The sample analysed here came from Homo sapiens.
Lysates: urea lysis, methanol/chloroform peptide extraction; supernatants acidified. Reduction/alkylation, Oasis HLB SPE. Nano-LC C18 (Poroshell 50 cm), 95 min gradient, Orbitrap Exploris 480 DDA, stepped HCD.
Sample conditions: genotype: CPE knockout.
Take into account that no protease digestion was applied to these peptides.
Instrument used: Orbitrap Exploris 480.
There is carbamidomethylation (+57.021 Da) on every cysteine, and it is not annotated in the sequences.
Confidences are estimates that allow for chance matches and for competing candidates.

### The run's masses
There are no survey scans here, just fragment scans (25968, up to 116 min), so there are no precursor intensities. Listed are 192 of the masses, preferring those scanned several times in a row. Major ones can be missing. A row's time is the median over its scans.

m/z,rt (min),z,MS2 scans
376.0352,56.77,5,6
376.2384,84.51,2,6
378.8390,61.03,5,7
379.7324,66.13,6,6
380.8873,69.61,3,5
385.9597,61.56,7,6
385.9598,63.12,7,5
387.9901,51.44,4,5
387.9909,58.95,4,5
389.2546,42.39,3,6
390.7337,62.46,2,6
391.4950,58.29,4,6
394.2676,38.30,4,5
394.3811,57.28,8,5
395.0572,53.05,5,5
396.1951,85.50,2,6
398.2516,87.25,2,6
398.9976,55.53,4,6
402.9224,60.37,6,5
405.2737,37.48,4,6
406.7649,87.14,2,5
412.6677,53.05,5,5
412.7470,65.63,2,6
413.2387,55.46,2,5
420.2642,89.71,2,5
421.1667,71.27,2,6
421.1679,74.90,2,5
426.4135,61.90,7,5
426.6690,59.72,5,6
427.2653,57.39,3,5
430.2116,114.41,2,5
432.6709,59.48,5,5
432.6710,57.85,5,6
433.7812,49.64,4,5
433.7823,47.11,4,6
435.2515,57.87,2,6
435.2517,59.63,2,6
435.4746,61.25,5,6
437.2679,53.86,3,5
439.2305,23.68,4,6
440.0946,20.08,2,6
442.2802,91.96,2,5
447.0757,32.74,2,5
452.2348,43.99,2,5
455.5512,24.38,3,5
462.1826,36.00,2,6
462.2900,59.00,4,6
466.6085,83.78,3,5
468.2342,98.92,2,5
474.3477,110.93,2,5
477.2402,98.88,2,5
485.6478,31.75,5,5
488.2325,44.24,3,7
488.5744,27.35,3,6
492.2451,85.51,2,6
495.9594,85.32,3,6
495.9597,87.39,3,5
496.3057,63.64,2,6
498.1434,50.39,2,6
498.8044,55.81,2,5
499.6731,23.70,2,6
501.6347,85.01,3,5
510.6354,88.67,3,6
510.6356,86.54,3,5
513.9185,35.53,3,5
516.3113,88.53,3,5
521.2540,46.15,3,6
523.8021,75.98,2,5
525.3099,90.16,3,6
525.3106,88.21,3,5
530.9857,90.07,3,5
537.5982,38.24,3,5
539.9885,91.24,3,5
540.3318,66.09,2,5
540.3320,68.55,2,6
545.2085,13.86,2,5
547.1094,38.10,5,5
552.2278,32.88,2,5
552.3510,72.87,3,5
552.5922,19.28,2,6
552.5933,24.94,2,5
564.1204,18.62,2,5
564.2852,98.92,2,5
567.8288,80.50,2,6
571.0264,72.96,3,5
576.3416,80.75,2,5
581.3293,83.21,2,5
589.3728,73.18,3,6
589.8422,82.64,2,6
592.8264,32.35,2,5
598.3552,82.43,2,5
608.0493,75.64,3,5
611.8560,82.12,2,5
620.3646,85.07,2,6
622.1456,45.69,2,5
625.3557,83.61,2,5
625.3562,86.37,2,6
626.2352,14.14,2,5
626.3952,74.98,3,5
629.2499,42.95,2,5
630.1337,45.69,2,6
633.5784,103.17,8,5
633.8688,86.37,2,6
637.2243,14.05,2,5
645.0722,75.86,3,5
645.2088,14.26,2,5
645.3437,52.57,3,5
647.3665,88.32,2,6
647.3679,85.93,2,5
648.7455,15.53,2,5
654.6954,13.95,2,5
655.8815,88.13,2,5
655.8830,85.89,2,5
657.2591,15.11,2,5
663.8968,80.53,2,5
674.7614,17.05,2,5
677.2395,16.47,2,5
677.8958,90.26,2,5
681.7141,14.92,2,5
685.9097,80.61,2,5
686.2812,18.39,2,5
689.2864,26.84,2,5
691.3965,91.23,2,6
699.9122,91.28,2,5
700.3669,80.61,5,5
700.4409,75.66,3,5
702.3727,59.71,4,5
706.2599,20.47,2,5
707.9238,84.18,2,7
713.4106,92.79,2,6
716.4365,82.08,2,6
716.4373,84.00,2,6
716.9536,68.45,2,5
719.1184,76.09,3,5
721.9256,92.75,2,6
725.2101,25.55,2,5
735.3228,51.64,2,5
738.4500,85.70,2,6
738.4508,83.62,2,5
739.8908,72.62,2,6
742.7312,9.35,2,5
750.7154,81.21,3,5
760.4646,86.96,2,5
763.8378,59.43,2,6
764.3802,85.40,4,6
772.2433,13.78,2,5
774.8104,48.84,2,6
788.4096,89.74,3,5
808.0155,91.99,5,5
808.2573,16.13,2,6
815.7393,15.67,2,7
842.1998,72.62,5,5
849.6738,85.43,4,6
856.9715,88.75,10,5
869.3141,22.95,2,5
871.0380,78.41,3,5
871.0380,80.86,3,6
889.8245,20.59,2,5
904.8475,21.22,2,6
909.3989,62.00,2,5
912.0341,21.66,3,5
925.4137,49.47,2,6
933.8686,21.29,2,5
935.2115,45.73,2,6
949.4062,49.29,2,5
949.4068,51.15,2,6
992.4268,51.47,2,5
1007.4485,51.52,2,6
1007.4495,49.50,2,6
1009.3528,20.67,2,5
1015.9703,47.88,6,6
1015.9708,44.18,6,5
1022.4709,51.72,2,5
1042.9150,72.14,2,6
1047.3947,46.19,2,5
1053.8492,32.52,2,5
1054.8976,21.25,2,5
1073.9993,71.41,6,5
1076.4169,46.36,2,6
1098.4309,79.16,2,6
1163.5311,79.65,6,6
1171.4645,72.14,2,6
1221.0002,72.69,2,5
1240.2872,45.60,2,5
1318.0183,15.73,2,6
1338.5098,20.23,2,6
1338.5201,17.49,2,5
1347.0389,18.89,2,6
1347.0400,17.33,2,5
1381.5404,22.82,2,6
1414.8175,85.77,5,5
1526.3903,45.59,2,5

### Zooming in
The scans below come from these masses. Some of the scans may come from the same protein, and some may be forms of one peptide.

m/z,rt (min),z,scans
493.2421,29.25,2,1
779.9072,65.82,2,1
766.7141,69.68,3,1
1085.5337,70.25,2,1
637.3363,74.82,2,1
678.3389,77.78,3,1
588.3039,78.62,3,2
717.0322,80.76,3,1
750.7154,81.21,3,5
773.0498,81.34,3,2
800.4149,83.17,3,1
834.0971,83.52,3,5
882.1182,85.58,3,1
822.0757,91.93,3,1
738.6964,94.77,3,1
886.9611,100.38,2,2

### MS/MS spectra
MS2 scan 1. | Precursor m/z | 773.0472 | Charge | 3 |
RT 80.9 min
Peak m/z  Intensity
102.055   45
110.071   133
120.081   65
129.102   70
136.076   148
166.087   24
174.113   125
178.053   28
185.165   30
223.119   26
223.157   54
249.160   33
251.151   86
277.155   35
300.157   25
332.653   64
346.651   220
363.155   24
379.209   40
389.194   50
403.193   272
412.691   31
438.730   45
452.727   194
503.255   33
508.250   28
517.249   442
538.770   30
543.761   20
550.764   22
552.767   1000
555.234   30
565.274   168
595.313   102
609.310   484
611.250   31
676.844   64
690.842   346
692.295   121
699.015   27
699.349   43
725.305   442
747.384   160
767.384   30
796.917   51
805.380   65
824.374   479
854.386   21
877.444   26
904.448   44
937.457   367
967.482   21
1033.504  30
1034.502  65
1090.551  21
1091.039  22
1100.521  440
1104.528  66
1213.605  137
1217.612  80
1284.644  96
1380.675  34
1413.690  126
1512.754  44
Likeliest peptide: HLCGSHLVEALYLVCGERGF - 0.99
Peak labels:
  552.767 b10(2+)
  609.310 b11(2+)
  824.374 y7
  725.305 y6
  517.249 b9(2+)
  1100.521 y9
  937.457 y8
  690.842 b12(2+)
  403.193 b7(2+)
  346.651 b6(2+)
  452.727 b8(2+)
  565.274 y5
  747.384 b13(2+)
  136.076 imm. Y
  1213.605 y10
  110.071 imm. H
  1413.690 y12
  692.295 b6
  1284.644 y11
  251.151 b2
  1217.612 b11
  1104.528 b10
  120.081 imm. F
  805.380 b7
  223.157 a2
  796.917 b14(2+)
  102.055 imm. E
  1512.754 y13
  904.448 b8
  379.209 y3
  277.155 int. LY
  1380.675 b12
  249.160 int. LY-CO
  412.691 y7(2+)
  555.234 b5
  508.250 y4
  300.157 int. VEA
  166.087 y1
  363.155 y6(2+)
  550.764 y9(2+)
  543.761 b10-H2O(2+)

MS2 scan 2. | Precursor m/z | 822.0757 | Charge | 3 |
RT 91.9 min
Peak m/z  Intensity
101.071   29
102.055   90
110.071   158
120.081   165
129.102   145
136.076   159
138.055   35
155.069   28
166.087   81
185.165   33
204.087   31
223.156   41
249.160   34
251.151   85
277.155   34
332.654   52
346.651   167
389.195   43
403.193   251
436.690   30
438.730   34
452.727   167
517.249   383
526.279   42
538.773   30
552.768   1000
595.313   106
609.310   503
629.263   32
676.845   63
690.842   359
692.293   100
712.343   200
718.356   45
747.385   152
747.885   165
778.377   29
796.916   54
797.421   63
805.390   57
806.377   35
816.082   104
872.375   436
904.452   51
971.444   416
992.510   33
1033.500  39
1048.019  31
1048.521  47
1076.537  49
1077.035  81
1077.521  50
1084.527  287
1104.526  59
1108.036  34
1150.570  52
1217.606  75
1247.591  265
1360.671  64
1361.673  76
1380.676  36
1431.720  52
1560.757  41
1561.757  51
Relative to scan 1, the neutral mass is about 147.09 Da heavier. Shared peaks include scan 1's b10(2+), b11, b11(2+), b12, b12(2+), b13(2+), b14(2+) and y1. Moved by the same mass, divided by the ion's charge: that scan's y5 to 712.343 (y6 here), y6 to 872.375 (y7 here), y6(2+) to 436.690 (y7(2+) here), y7 to 971.444 (y8 here), y8 to 1084.527 (y9 here).
Likeliest peptide: HLCGSHLVEALYLVCGERGFF - 0.90
Peak labels:
  552.768 b10(2+)
  609.310 b11(2+)
  872.375 y7
  971.444 y8
  517.249 b9(2+)
  690.842 b12(2+)
  1084.527 y9
  1247.591 y10
  403.193 b7(2+)
  712.343 y6
  346.651 b6(2+)
  452.727 b8(2+)
  120.081 imm. F
  747.885 b13(2+) 13C
  136.076 imm. Y
  110.071 imm. H
  747.385 b13(2+)
  692.293 b6
  102.055 imm. E
  251.151 b2
  1077.035 b19(2+) 13C
  166.087 y1
  1361.673 y11 13C
  1217.606 b11
  1360.671 y11
  797.421 b14(2+) 13C
  1104.526 b10
  796.916 b14(2+)
  1431.720 y12
  904.452 b8
  1561.757 y13 13C
  1076.537 b19(2+)
  1048.521 b18(2+) 13C
  526.279 y4
  1560.757 y13
  223.156 a2
  1033.500 b9
  1380.676 b12
  249.160 int. LY-CO
  277.155 int. LY
  1048.019 b18(2+)
  436.690 y7(2+)

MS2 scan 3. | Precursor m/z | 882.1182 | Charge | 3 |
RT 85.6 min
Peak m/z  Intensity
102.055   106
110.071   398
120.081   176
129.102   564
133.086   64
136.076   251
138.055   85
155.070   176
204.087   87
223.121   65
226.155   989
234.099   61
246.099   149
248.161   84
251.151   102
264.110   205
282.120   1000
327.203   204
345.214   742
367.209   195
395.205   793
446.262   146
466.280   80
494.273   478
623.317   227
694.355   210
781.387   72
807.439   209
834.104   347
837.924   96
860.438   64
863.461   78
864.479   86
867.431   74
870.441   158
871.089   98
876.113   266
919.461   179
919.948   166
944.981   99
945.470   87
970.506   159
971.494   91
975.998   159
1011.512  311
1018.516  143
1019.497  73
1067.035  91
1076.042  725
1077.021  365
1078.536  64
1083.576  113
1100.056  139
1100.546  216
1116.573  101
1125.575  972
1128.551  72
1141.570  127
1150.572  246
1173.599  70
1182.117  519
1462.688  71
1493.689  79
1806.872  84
Likeliest peptide: GSHLVEALYLVCGERGFFYTPKT - 0.99
Peak labels:
  282.120 b3
  226.155 int. PK
  1125.575 y19(2+)
  395.205 b4
  345.214 y3
  1076.042 y18(2+)
  1182.117 y20(2+)
  494.273 b5
  110.071 imm. H
  834.104 y21(3+)
  1011.512 y17(2+)
  876.113 precursor-H2O(3+)
  136.076 imm. Y
  1150.572 b20(2+)
  623.317 b6
  694.355 b7
  807.439 b8
  264.110 b3-H2O
  327.203 y3-H2O
  367.209 a4
  919.461 y15(2+)
  120.081 imm. F
  975.998 y16(2+)
  970.506 b9
  446.262 y4
  1018.516 b18(2+)
  1100.056 b19(2+)
  1141.570 b20-H2O(2+)
  1083.576 b10
  102.055 y1-H2O
  251.151 int. HL
  1116.573 y9
  944.981 b17(2+)
  837.924 y14(2+)
  1067.035 y18-H2O(2+)
  248.161 y2
  466.280 a5
  781.387 y13(2+)
  1462.688 y12
  1173.599 y20-NH3(2+)

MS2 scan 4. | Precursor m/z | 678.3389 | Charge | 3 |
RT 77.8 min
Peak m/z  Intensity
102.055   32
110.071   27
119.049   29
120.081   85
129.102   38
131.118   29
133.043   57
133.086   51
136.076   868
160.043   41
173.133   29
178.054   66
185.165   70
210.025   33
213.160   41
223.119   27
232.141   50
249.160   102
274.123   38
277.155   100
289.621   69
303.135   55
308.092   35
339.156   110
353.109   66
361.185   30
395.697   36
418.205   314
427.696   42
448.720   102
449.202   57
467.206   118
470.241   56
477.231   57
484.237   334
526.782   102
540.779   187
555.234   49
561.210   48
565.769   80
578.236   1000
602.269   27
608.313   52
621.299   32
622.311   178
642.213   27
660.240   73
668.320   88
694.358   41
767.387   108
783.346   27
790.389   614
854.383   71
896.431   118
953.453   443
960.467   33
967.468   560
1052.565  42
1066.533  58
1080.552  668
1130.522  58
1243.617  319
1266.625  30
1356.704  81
Likeliest peptide: LCGSHLVEALYLVCGERG - 0.99
Peak labels:
  578.236 y5
  136.076 imm. Y
  1080.552 b10
  790.389 y7
  967.468 b9
  953.453 y8
  484.237 b9(2+)
  1243.617 b11
  418.205 y4
  540.779 b10(2+)
  622.311 b11(2+)
  896.431 b8
  339.156 y6(2+)
  767.387 b7
  448.720 b8(2+)
  249.160 int. LY-CO
  277.155 int. LY
  668.320 b6
  1356.704 b12
  185.165 int. LV-CO
  289.621 y5(2+)
  1066.533 y9
  133.043 imm. C(cam)
  477.231 y8(2+)
  232.141 y2
  555.234 b5
  561.210 y5-NH3
  213.160 int. LV
  274.123 b2
  395.697 y7(2+)
  960.467 y17(2+)
  102.055 imm. E
  361.185 y3
  1266.625 y11
  110.071 imm. H

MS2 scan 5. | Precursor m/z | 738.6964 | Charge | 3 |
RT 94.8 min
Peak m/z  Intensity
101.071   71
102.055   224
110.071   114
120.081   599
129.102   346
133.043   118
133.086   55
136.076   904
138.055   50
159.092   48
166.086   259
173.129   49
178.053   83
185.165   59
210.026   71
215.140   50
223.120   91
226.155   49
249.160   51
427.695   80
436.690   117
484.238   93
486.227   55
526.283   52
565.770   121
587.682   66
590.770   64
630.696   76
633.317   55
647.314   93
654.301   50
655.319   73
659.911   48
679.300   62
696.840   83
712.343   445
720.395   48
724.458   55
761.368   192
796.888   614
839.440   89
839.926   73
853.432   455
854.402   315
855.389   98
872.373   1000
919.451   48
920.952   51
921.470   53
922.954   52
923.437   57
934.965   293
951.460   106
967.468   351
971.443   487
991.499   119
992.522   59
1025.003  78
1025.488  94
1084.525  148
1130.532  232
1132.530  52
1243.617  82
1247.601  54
Relative to scan 2, the neutral mass is about 250.14 Da lighter. Shared peaks include that scan's y1, y4, y6, y7, y7(2+), y8, y9 and y10. Moved by the same mass, divided by the ion's charge: that scan's b8 to 654.301 (b6 here), b10(2+) to 427.695 (b8(2+) here), b11 to 967.468 (b9 here), b11(2+) to 484.238 (b9(2+) here), b12 to 1130.532 (b10 here).
Likeliest peptide: CGSHLVEALYLVCGERGFF - 0.90
Peak labels:
  872.373 y7
  136.076 imm. Y
  120.081 imm. F
  971.443 y8
  712.343 y6
  967.468 b9
  166.086 y1
  1130.532 b10
  102.055 imm. E
  1084.525 y9
  565.770 b10(2+)
  133.043 a1
  436.690 y7(2+)
  110.071 imm. H
  951.460 b17(2+)
  484.238 b9(2+)
  1243.617 b11
  427.695 b8(2+)
  655.319 y5
  486.227 y8(2+)
  1247.601 y10
  526.283 y4
  922.954 b16(2+)
  654.301 b6

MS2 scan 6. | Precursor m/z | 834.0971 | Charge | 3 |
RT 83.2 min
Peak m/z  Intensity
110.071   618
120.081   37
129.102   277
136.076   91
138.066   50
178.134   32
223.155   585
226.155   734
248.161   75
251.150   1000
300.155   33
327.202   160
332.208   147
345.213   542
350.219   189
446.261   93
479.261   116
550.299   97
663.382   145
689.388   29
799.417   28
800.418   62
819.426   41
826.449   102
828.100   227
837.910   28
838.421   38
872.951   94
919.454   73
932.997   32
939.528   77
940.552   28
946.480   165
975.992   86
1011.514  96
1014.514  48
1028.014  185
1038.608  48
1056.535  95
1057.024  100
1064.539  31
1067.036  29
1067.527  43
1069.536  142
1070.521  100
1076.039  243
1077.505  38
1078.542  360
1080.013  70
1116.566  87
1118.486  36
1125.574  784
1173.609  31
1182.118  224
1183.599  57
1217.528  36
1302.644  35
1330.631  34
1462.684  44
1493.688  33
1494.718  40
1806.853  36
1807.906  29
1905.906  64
Relative to scan 3, this peptide measures about 144.06 Da lighter. Recurring here: scan 3's y12, y14(2+), y15(2+), y16(2+), y17(2+), y18(2+), y19(2+) and y20(2+). Shifted by that mass: that scan's b5 to 350.219 (b3 here), b6 to 479.261 (b4 here), b7 to 550.299 (b5 here), b8 to 663.382 (b6 here), b9 to 826.449 (b7 here).
Likeliest peptide: HLVEALYLVCGERGFFYTPKT - 0.99
Peak labels:
  251.150 b2
  1125.574 y19(2+)
  226.155 int. PK
  110.071 imm. H
  223.155 a2
  345.213 y3
  1078.542 b18(2+)
  1076.039 y18(2+)
  828.100 precursor-H2O(3+)
  1182.118 y20(2+)
  350.219 b3
  1028.014 b17(2+)
  946.480 b16(2+)
  327.202 y3-H2O
  332.208 b3-H2O
  663.382 b6
  1069.536 b18-H2O(2+)
  479.261 b4
  826.449 b7
  550.299 b5
  1011.514 y17(2+)
  872.951 b15(2+)
  446.261 y4
  136.076 imm. Y
  975.992 y16(2+)
  939.528 b8
  248.161 y2
  919.454 y15(2+)
  1038.608 b9
  1462.684 y12
  1067.527 y18-NH3(2+)
  120.081 imm. F
  1302.644 y11
  300.155 int. VEA
  1173.609 y20-NH3(2+)
  1067.036 y18-H2O(2+)
  799.417 b14(2+)
  837.910 y14(2+)

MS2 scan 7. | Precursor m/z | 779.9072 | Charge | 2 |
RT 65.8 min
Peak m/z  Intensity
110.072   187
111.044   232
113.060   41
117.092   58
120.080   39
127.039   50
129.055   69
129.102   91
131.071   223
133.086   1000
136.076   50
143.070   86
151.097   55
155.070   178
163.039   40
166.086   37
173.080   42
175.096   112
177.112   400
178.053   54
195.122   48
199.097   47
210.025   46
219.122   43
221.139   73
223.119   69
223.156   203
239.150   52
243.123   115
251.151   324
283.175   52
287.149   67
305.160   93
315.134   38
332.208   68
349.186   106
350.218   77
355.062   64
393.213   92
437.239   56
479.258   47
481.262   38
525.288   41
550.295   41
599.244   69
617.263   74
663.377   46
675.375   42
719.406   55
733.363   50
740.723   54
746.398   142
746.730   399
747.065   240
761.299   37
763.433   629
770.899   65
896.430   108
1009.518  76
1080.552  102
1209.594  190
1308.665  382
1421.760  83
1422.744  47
Relative to scan 6, this peptide measures about 941.47 Da lighter. The peaks in common include that scan's b2, b3, b4, b5 and b6.
Likeliest peptide: HLVEALYLVCGER - 0.99
Peak labels:
  1308.665 y11
  251.151 b2
  223.156 a2
  1209.594 y10
  110.072 imm. H
  896.430 y7
  1080.552 y9
  1421.760 y12
  350.218 b3
  1009.518 y8
  332.208 b3-H2O
  770.899 precursor-H2O(2+)
  733.363 y6
  136.076 imm. Y
  479.258 b4
  663.377 b6
  550.295 b5

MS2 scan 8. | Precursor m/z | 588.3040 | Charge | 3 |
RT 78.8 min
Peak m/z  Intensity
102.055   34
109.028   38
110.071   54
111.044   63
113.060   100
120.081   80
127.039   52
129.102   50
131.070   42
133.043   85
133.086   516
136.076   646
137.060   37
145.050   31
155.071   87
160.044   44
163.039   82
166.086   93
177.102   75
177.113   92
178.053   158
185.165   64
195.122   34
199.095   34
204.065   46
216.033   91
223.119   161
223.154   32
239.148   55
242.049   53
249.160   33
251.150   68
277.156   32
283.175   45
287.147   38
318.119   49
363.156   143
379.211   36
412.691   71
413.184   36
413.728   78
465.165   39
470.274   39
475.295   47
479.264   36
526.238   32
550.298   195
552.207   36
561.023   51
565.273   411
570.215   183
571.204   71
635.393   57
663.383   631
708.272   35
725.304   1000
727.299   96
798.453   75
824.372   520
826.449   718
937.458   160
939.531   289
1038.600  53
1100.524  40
Relative to scan 7, the neutral mass is about 204.09 Da heavier. The peaks in common include scan 7's b2, b4, b5 and b6. Shifted by that mass: scan 7's y6 to 937.458 (y8 here), y7 to 1100.524 (y9 here).
Likeliest peptide: HLVEALYLVCGERGF - 0.99
Peak labels:
  725.304 y6
  826.449 b7
  136.076 imm. Y
  663.383 b6
  824.372 y7
  565.273 y5
  939.531 b8
  550.298 b5
  937.458 y8
  363.156 y6(2+)
  166.086 y1
  133.043 imm. C(cam)
  120.081 imm. F
  413.728 b7(2+)
  798.453 a7
  412.691 y7(2+)
  251.150 b2
  635.393 a6
  110.071 imm. H
  1038.600 b9
  1100.524 y9
  470.274 b8(2+)
  479.264 b4
  379.211 y3
  708.272 y6-NH3
  102.055 imm. E
  249.160 int. LY-CO
  223.154 a2
  277.156 int. LY

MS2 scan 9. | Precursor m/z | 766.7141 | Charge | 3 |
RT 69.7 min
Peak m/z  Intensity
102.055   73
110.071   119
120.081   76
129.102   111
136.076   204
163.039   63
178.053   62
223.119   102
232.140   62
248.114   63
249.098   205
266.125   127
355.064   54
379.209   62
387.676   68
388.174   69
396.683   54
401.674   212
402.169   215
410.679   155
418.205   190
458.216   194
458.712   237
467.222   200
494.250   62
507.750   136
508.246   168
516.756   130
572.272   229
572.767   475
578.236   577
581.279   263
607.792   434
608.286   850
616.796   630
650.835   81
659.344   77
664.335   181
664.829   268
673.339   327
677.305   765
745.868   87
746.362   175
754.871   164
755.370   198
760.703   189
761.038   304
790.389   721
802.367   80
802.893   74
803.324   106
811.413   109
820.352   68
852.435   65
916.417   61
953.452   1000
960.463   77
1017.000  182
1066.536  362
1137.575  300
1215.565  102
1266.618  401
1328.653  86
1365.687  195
Relative to scan 4, the neutral mass is about 265.13 Da heavier. Recurring here: that scan's y2, y4, y5, y7, y8, y9, y11 and y17(2+). Shifted by that mass, divided by the ion's charge: that scan's b5 to 820.352 (b7 here), b8(2+) to 581.279 (b10(2+) here), b9(2+) to 616.796 (b11(2+) here), b10(2+) to 673.339 (b12(2+) here), b11(2+) to 754.871 (b13(2+) here).
Likeliest peptide: QHLCGSHLVEALYLVCGERG - 0.99
Peak labels:
  953.452 y8
  608.286 b11-NH3(2+)
  677.305 y6
  790.389 y7
  616.796 b11(2+)
  578.236 y5
  572.767 b10-NH3(2+)
  607.792 b11-H2O(2+)
  1266.618 y11
  1066.536 y9
  673.339 b12(2+)
  761.038 precursor-NH3(3+)
  1137.575 y10
  664.829 b12-NH3(2+)
  581.279 b10(2+)
  458.712 b8-NH3(2+)
  572.272 b10-H2O(2+)
  402.169 b7-NH3(2+)
  401.674 b7-H2O(2+)
  249.098 b2-NH3
  136.076 imm. Y
  467.222 b8(2+)
  755.370 b13(2+) 13C
  1365.687 y12
  458.216 b8-H2O(2+)
  418.205 y4
  760.703 precursor-H2O(3+)
  1017.000 y18(2+)
  664.335 b12-H2O(2+)
  746.362 b13-NH3(2+)
  508.246 b9-NH3(2+)
  754.871 b13(2+)
  410.679 b7(2+)
  507.750 b9-H2O(2+)
  516.756 b9(2+)
  266.125 b2
  110.071 imm. H
  811.413 b14(2+)
  803.324 b7-NH3
  1215.565 b11-NH3
  745.868 b13-H2O(2+)
  1328.653 b12-NH3
  960.463 y17(2+)
  802.893 b14-NH3(2+)
  102.055 imm. E
  820.352 b7
  852.435 b15-NH3(2+)
  248.114 b2-H2O
  379.209 b3
  232.140 y2
  916.417 b8-NH3

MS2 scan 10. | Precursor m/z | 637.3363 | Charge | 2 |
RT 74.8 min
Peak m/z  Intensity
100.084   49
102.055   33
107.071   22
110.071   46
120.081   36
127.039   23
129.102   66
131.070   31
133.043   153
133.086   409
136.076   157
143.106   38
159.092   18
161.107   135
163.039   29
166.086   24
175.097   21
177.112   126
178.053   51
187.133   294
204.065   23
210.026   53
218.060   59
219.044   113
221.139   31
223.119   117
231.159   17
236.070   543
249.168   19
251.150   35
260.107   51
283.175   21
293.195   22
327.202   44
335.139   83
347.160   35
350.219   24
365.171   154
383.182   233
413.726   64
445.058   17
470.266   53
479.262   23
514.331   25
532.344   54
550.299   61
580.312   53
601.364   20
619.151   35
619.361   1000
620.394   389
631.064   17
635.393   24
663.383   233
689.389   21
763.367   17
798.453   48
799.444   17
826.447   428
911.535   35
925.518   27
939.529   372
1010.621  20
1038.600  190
Against scan 7, this peptide measures about 285.14 Da lighter. Recurring here: scan 7's b2, b3, b4, b5 and b6.
Likeliest peptide: HLVEALYLVCG - 0.99
Peak labels:
  236.070 y2
  826.447 b7
  939.529 b8
  663.383 b6
  1038.600 b9
  136.076 imm. Y
  133.043 imm. C(cam)
  335.139 y3
  413.726 b7(2+)
  550.299 b5
  218.060 y2-H2O
  470.266 b8(2+)
  798.453 a7
  110.071 imm. H
  911.535 a8
  251.150 b2
  102.055 imm. E
  635.393 a6
  350.219 b3
  479.262 b4

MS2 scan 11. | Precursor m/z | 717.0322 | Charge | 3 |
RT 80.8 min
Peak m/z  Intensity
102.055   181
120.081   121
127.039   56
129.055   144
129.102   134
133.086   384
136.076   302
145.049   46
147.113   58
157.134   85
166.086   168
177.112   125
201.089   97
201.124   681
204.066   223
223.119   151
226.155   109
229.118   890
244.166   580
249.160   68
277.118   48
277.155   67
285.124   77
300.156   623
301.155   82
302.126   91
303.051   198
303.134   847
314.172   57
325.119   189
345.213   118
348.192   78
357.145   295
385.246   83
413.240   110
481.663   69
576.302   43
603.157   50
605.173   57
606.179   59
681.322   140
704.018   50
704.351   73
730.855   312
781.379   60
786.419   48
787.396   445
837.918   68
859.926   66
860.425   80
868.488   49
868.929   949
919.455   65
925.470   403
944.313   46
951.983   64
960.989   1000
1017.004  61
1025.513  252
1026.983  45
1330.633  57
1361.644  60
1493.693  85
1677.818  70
Likeliest peptide: VEALYLVCGERGFFYTPK - 0.99
Peak labels:
  960.989 y16(2+)
  868.929 y14(2+)
  229.118 b2
  201.124 a2
  300.156 b3
  244.166 y2
  787.396 y13(2+)
  925.470 y15(2+)
  730.855 y12(2+)
  136.076 imm. Y
  1025.513 y17(2+)
  102.055 imm. E
  681.322 y11(2+)
  129.102 y1-H2O
  120.081 imm. F
  345.213 y3
  413.240 b4
  226.155 y2-H2O
  201.089 int. EA
  385.246 a4
  860.425 y14-H2O(2+) 13C
  348.192 int. ALY
  249.160 int. LY-CO
  277.155 int. LY
  859.926 y14-H2O(2+)
  951.983 y16-H2O(2+)
  1017.004 y17-NH3(2+)
  1361.644 y11
  147.113 y1
  314.172 int. EAL
  576.302 b5

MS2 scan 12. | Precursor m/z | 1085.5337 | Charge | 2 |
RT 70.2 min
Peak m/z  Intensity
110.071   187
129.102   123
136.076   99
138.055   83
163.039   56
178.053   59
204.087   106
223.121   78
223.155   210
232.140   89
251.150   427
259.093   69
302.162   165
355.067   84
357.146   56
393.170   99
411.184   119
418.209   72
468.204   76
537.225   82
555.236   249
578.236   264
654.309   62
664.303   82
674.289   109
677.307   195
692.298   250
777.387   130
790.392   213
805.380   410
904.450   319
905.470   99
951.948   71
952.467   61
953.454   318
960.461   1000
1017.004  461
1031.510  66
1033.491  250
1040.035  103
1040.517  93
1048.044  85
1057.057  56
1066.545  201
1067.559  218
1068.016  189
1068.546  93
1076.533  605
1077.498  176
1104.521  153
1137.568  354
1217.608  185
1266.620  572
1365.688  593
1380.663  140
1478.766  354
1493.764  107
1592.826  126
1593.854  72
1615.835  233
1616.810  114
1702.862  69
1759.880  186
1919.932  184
Relative to scan 9, this peptide measures about 128.07 Da lighter. Shared peaks include that scan's y7, y8, y9, y10, y11, y12, y17(2+) and y18(2+). Moved by the same mass: that scan's b7 to 692.298 (b6 here).
Likeliest peptide: HLCGSHLVEALYLVCGERG - 0.99
Peak labels:
  960.461 y17(2+)
  1076.533 precursor-H2O(2+)
  1365.688 y12
  1266.620 y11
  1017.004 y18(2+)
  251.150 b2
  805.380 b7
  1137.568 y10
  1478.766 y13
  904.450 b8
  953.454 y8
  578.236 y5
  692.298 b6
  1033.491 b9
  555.236 b5
  1615.835 y14
  790.392 y7
  223.155 a2
  1066.545 y9
  677.307 y6
  110.071 imm. H
  1759.880 y16
  1217.608 b11
  1919.932 y17
  1104.521 b10
  1380.663 b12
  777.387 a7
  1592.826 b14
  411.184 b3
  674.289 b6-H2O
  1493.764 b13
  393.170 b3-H2O
  136.076 imm. Y
  232.140 y2
  664.303 a6
  537.225 b5-H2O
  468.204 b4
  418.209 y4
  951.948 y17-NH3(2+)
  1702.862 y15

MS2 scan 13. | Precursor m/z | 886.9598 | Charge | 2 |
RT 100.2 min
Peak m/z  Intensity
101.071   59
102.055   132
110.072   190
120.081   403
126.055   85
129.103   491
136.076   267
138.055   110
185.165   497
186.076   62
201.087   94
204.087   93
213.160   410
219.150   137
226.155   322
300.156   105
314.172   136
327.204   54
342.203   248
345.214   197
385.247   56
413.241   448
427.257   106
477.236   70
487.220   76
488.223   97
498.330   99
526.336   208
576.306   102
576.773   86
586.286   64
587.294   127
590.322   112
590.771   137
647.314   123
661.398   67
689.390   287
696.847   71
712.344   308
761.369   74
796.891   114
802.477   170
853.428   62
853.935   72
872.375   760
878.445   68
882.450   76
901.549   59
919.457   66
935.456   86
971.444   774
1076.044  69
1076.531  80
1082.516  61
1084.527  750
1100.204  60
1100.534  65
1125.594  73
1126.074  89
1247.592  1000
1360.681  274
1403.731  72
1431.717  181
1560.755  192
Relative to scan 5, the neutral mass is about 441.16 Da lighter. Recurring here: that scan's y6, y7, y8, y9 and y10.
Likeliest peptide: LVEALYLVCGERGFF - 0.99
Peak labels:
  1247.592 y10
  971.444 y8
  872.375 y7
  1084.527 y9
  185.165 a2
  413.241 b4
  213.160 b2
  120.081 imm. F
  712.344 y6
  689.390 b6
  1360.681 y11
  136.076 imm. Y
  342.203 b3
  1560.755 y13
  1431.717 y12
  802.477 b7
  314.172 int. EAL
  102.055 imm. E
  300.156 int. VEA
  201.087 int. EA
  1403.731 b12
  477.236 int. EALY
  878.445 precursor-NH3(2+)
  661.398 a6
  901.549 b8
  385.247 a4

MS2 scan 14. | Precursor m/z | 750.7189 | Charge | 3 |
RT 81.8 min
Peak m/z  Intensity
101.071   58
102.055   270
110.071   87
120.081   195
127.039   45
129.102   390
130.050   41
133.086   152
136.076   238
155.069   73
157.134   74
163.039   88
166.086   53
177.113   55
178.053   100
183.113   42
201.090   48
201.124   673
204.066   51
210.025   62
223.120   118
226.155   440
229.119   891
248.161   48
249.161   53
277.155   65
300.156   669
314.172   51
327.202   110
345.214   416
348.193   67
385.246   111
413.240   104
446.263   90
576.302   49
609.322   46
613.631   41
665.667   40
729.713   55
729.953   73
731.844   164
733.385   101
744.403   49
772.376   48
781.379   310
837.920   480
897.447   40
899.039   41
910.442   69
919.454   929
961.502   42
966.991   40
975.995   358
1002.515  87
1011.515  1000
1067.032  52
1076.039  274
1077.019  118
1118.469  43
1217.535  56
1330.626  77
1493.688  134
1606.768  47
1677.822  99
Relative to scan 11, this peptide measures about 101.06 Da heavier. The peaks in common include scan 11's b2, b3, b4 and b5. Shifted by that mass, divided by the ion's charge: scan 11's y3 to 446.263 (y4 here), y11(2+) to 731.844 (y12(2+) here), y12(2+) to 781.379 (y13(2+) here), y13(2+) to 837.920 (y14(2+) here), y14(2+) to 919.454 (y15(2+) here).
Likeliest peptide: VEALYLVCGERGFFYTPKT - 0.99
Peak labels:
  1011.515 y17(2+)
  919.454 y15(2+)
  229.119 b2
  201.124 a2
  300.156 b3
  837.920 y14(2+)
  226.155 int. PK
  345.214 y3
  975.995 y16(2+)
  781.379 y13(2+)
  1076.039 y18(2+)
  102.055 y1-H2O
  136.076 imm. Y
  120.081 imm. F
  731.844 y12(2+)
  385.246 a4
  327.202 y3-H2O
  413.240 b4
  446.263 y4
  1002.515 y17-H2O(2+)
  910.442 y15-H2O(2+)
  348.193 int. ALY
  277.155 int. LY
  249.161 int. LY-CO
  1067.032 y18-H2O(2+)
  314.172 int. EAL
  576.302 b5
  772.376 y13-H2O(2+)
  248.161 y2
  609.322 y5
  966.991 y16-H2O(2+)

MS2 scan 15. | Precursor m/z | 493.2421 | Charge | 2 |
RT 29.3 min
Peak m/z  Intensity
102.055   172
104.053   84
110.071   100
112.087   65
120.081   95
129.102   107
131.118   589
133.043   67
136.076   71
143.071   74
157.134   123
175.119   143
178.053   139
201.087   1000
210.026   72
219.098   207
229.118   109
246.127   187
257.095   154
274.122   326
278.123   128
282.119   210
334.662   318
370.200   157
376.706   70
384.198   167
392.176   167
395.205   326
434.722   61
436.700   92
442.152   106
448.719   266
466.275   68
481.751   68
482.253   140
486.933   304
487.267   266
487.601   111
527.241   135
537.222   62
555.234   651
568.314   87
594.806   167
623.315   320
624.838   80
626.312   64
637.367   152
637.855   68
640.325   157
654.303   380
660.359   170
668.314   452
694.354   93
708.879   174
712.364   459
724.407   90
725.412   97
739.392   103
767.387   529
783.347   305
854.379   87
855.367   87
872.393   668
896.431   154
Relative to scan 4, this peptide measures about 1047.53 Da lighter. The peaks in common include that scan's b2, b5, b6, b7, b8 and b8(2+). Moved by the same mass, divided by the ion's charge: that scan's y11 to 219.098 (y2 here), y17(2+) to 436.700 (y8(2+) here).
Likeliest peptide: LCGSHLVEA - 0.99
Peak labels:
  201.087 y2-H2O
  872.393 y8
  555.234 b5
  767.387 b7
  712.364 y7
  668.314 b6
  274.122 b2
  395.205 int. GSHL
  334.662 b6(2+)
  448.719 b8(2+)
  282.119 int. GSH
  219.098 y2
  246.127 a2
  102.055 imm. E
  384.198 b7(2+)
  640.325 a6
  896.431 b8
  527.241 a5
  278.123 b5(2+)
  229.118 int. VE
  442.152 int. CGSH
  739.392 a7
  110.071 imm. H
  694.354 y7-H2O
  436.700 y8(2+)
  568.314 y5
  854.379 y8-H2O
  133.043 imm. C(cam)
  537.222 b5-H2O

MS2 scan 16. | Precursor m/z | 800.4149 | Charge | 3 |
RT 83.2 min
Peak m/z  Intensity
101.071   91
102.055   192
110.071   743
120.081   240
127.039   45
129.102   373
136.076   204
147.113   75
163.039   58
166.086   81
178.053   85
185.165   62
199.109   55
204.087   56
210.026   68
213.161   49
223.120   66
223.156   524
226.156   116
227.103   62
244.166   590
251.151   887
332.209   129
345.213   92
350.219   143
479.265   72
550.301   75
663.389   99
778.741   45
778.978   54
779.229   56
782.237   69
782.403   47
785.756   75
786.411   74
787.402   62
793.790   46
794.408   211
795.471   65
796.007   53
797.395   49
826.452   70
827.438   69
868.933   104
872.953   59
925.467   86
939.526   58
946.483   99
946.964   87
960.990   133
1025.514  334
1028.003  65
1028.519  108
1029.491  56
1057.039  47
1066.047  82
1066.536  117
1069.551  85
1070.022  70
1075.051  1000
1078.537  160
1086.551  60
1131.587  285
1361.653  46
Against scan 6, this peptide measures about 101.05 Da lighter. The peaks in common include scan 6's b5, b6, b7, b8, b15(2+), b16(2+), b17(2+) and b18(2+). Moved by the same mass, divided by the ion's charge: scan 6's y2 to 147.113 (y1 here), y3 to 244.166 (y2 here), y4 to 345.213 (y3 here), y12 to 1361.653 (y11 here), y14(2+) to 787.402 (y13(2+) here).
Likeliest peptide: HLVEALYLVCGERGFFYTPK - 0.99
Peak labels:
  1075.051 y18(2+)
  251.151 b2
  110.071 imm. H
  244.166 y2
  223.156 a2
  129.102 y1-H2O
  1025.514 y17(2+)
  1131.587 y19(2+)
  120.081 imm. F
  794.408 precursor-H2O(3+)
  136.076 imm. Y
  102.055 imm. E
  1078.537 b18(2+)
  350.219 b3
  960.990 y16(2+)
  332.209 b3-H2O
  1066.536 y18-NH3(2+)
  226.156 y2-H2O
  868.933 y14(2+)
  946.483 b16(2+)
  663.389 b6
  345.213 y3
  925.467 y15(2+)
  1069.551 b18-H2O(2+)
  1066.047 y18-H2O(2+)
  147.113 y1
  550.301 b5
  479.265 b4
  826.452 b7
  1070.022 b18-NH3(2+)
  1028.003 b17(2+)
  185.165 int. LV-CO
  787.402 y13(2+)
  872.953 b15(2+)
  939.526 b8
  199.109 int. TP
  213.161 int. LV
  1361.653 y11

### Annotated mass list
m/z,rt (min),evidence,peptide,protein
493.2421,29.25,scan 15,LCGSHLVEA,INS (or a close relative)
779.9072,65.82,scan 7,HLVEALYLVCGER,INS (or a close relative)
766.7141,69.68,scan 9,QHLCGSHLVEALYLVCGERG,INS (or a close relative)
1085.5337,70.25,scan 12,HLCGSHLVEALYLVCGERG,INS (or a close relative)
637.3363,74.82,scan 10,HLVEALYLVCG,INS (or a close relative)
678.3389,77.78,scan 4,LCGSHLVEALYLVCGERG,INS (or a close relative)
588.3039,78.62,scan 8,HLVEALYLVCGERGF,INS (or a close relative)
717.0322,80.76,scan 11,VEALYLVCGERGFFYTPK,INS (or a close relative)
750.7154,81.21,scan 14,VEALYLVCGERGFFYTPKT,INS (or a close relative)
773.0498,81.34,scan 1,HLCGSHLVEALYLVCGERGF,INS (or a close relative)
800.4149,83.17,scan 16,HLVEALYLVCGERGFFYTPK,INS (or a close relative)
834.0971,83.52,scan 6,HLVEALYLVCGERGFFYTPKT,INS (or a close relative)
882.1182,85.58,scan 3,GSHLVEALYLVCGERGFFYTPKT,INS (or a close relative)
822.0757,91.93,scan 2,HLCGSHLVEALYLVCGERGFF,INS (or a close relative)
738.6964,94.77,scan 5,CGSHLVEALYLVCGERGFF,INS (or a close relative)
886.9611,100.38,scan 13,LVEALYLVCGERGFF,INS (or a close relative)

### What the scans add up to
- Scans 1, 2, 3, 4, 5, 6, 7, 8, 9, 10, 11, 12, 13, 14, 15 and 16: 16 peptides of Insulin (INS, P01308). These scans cover residues 28-54 of its 110 residues. Each could also come from a close relative.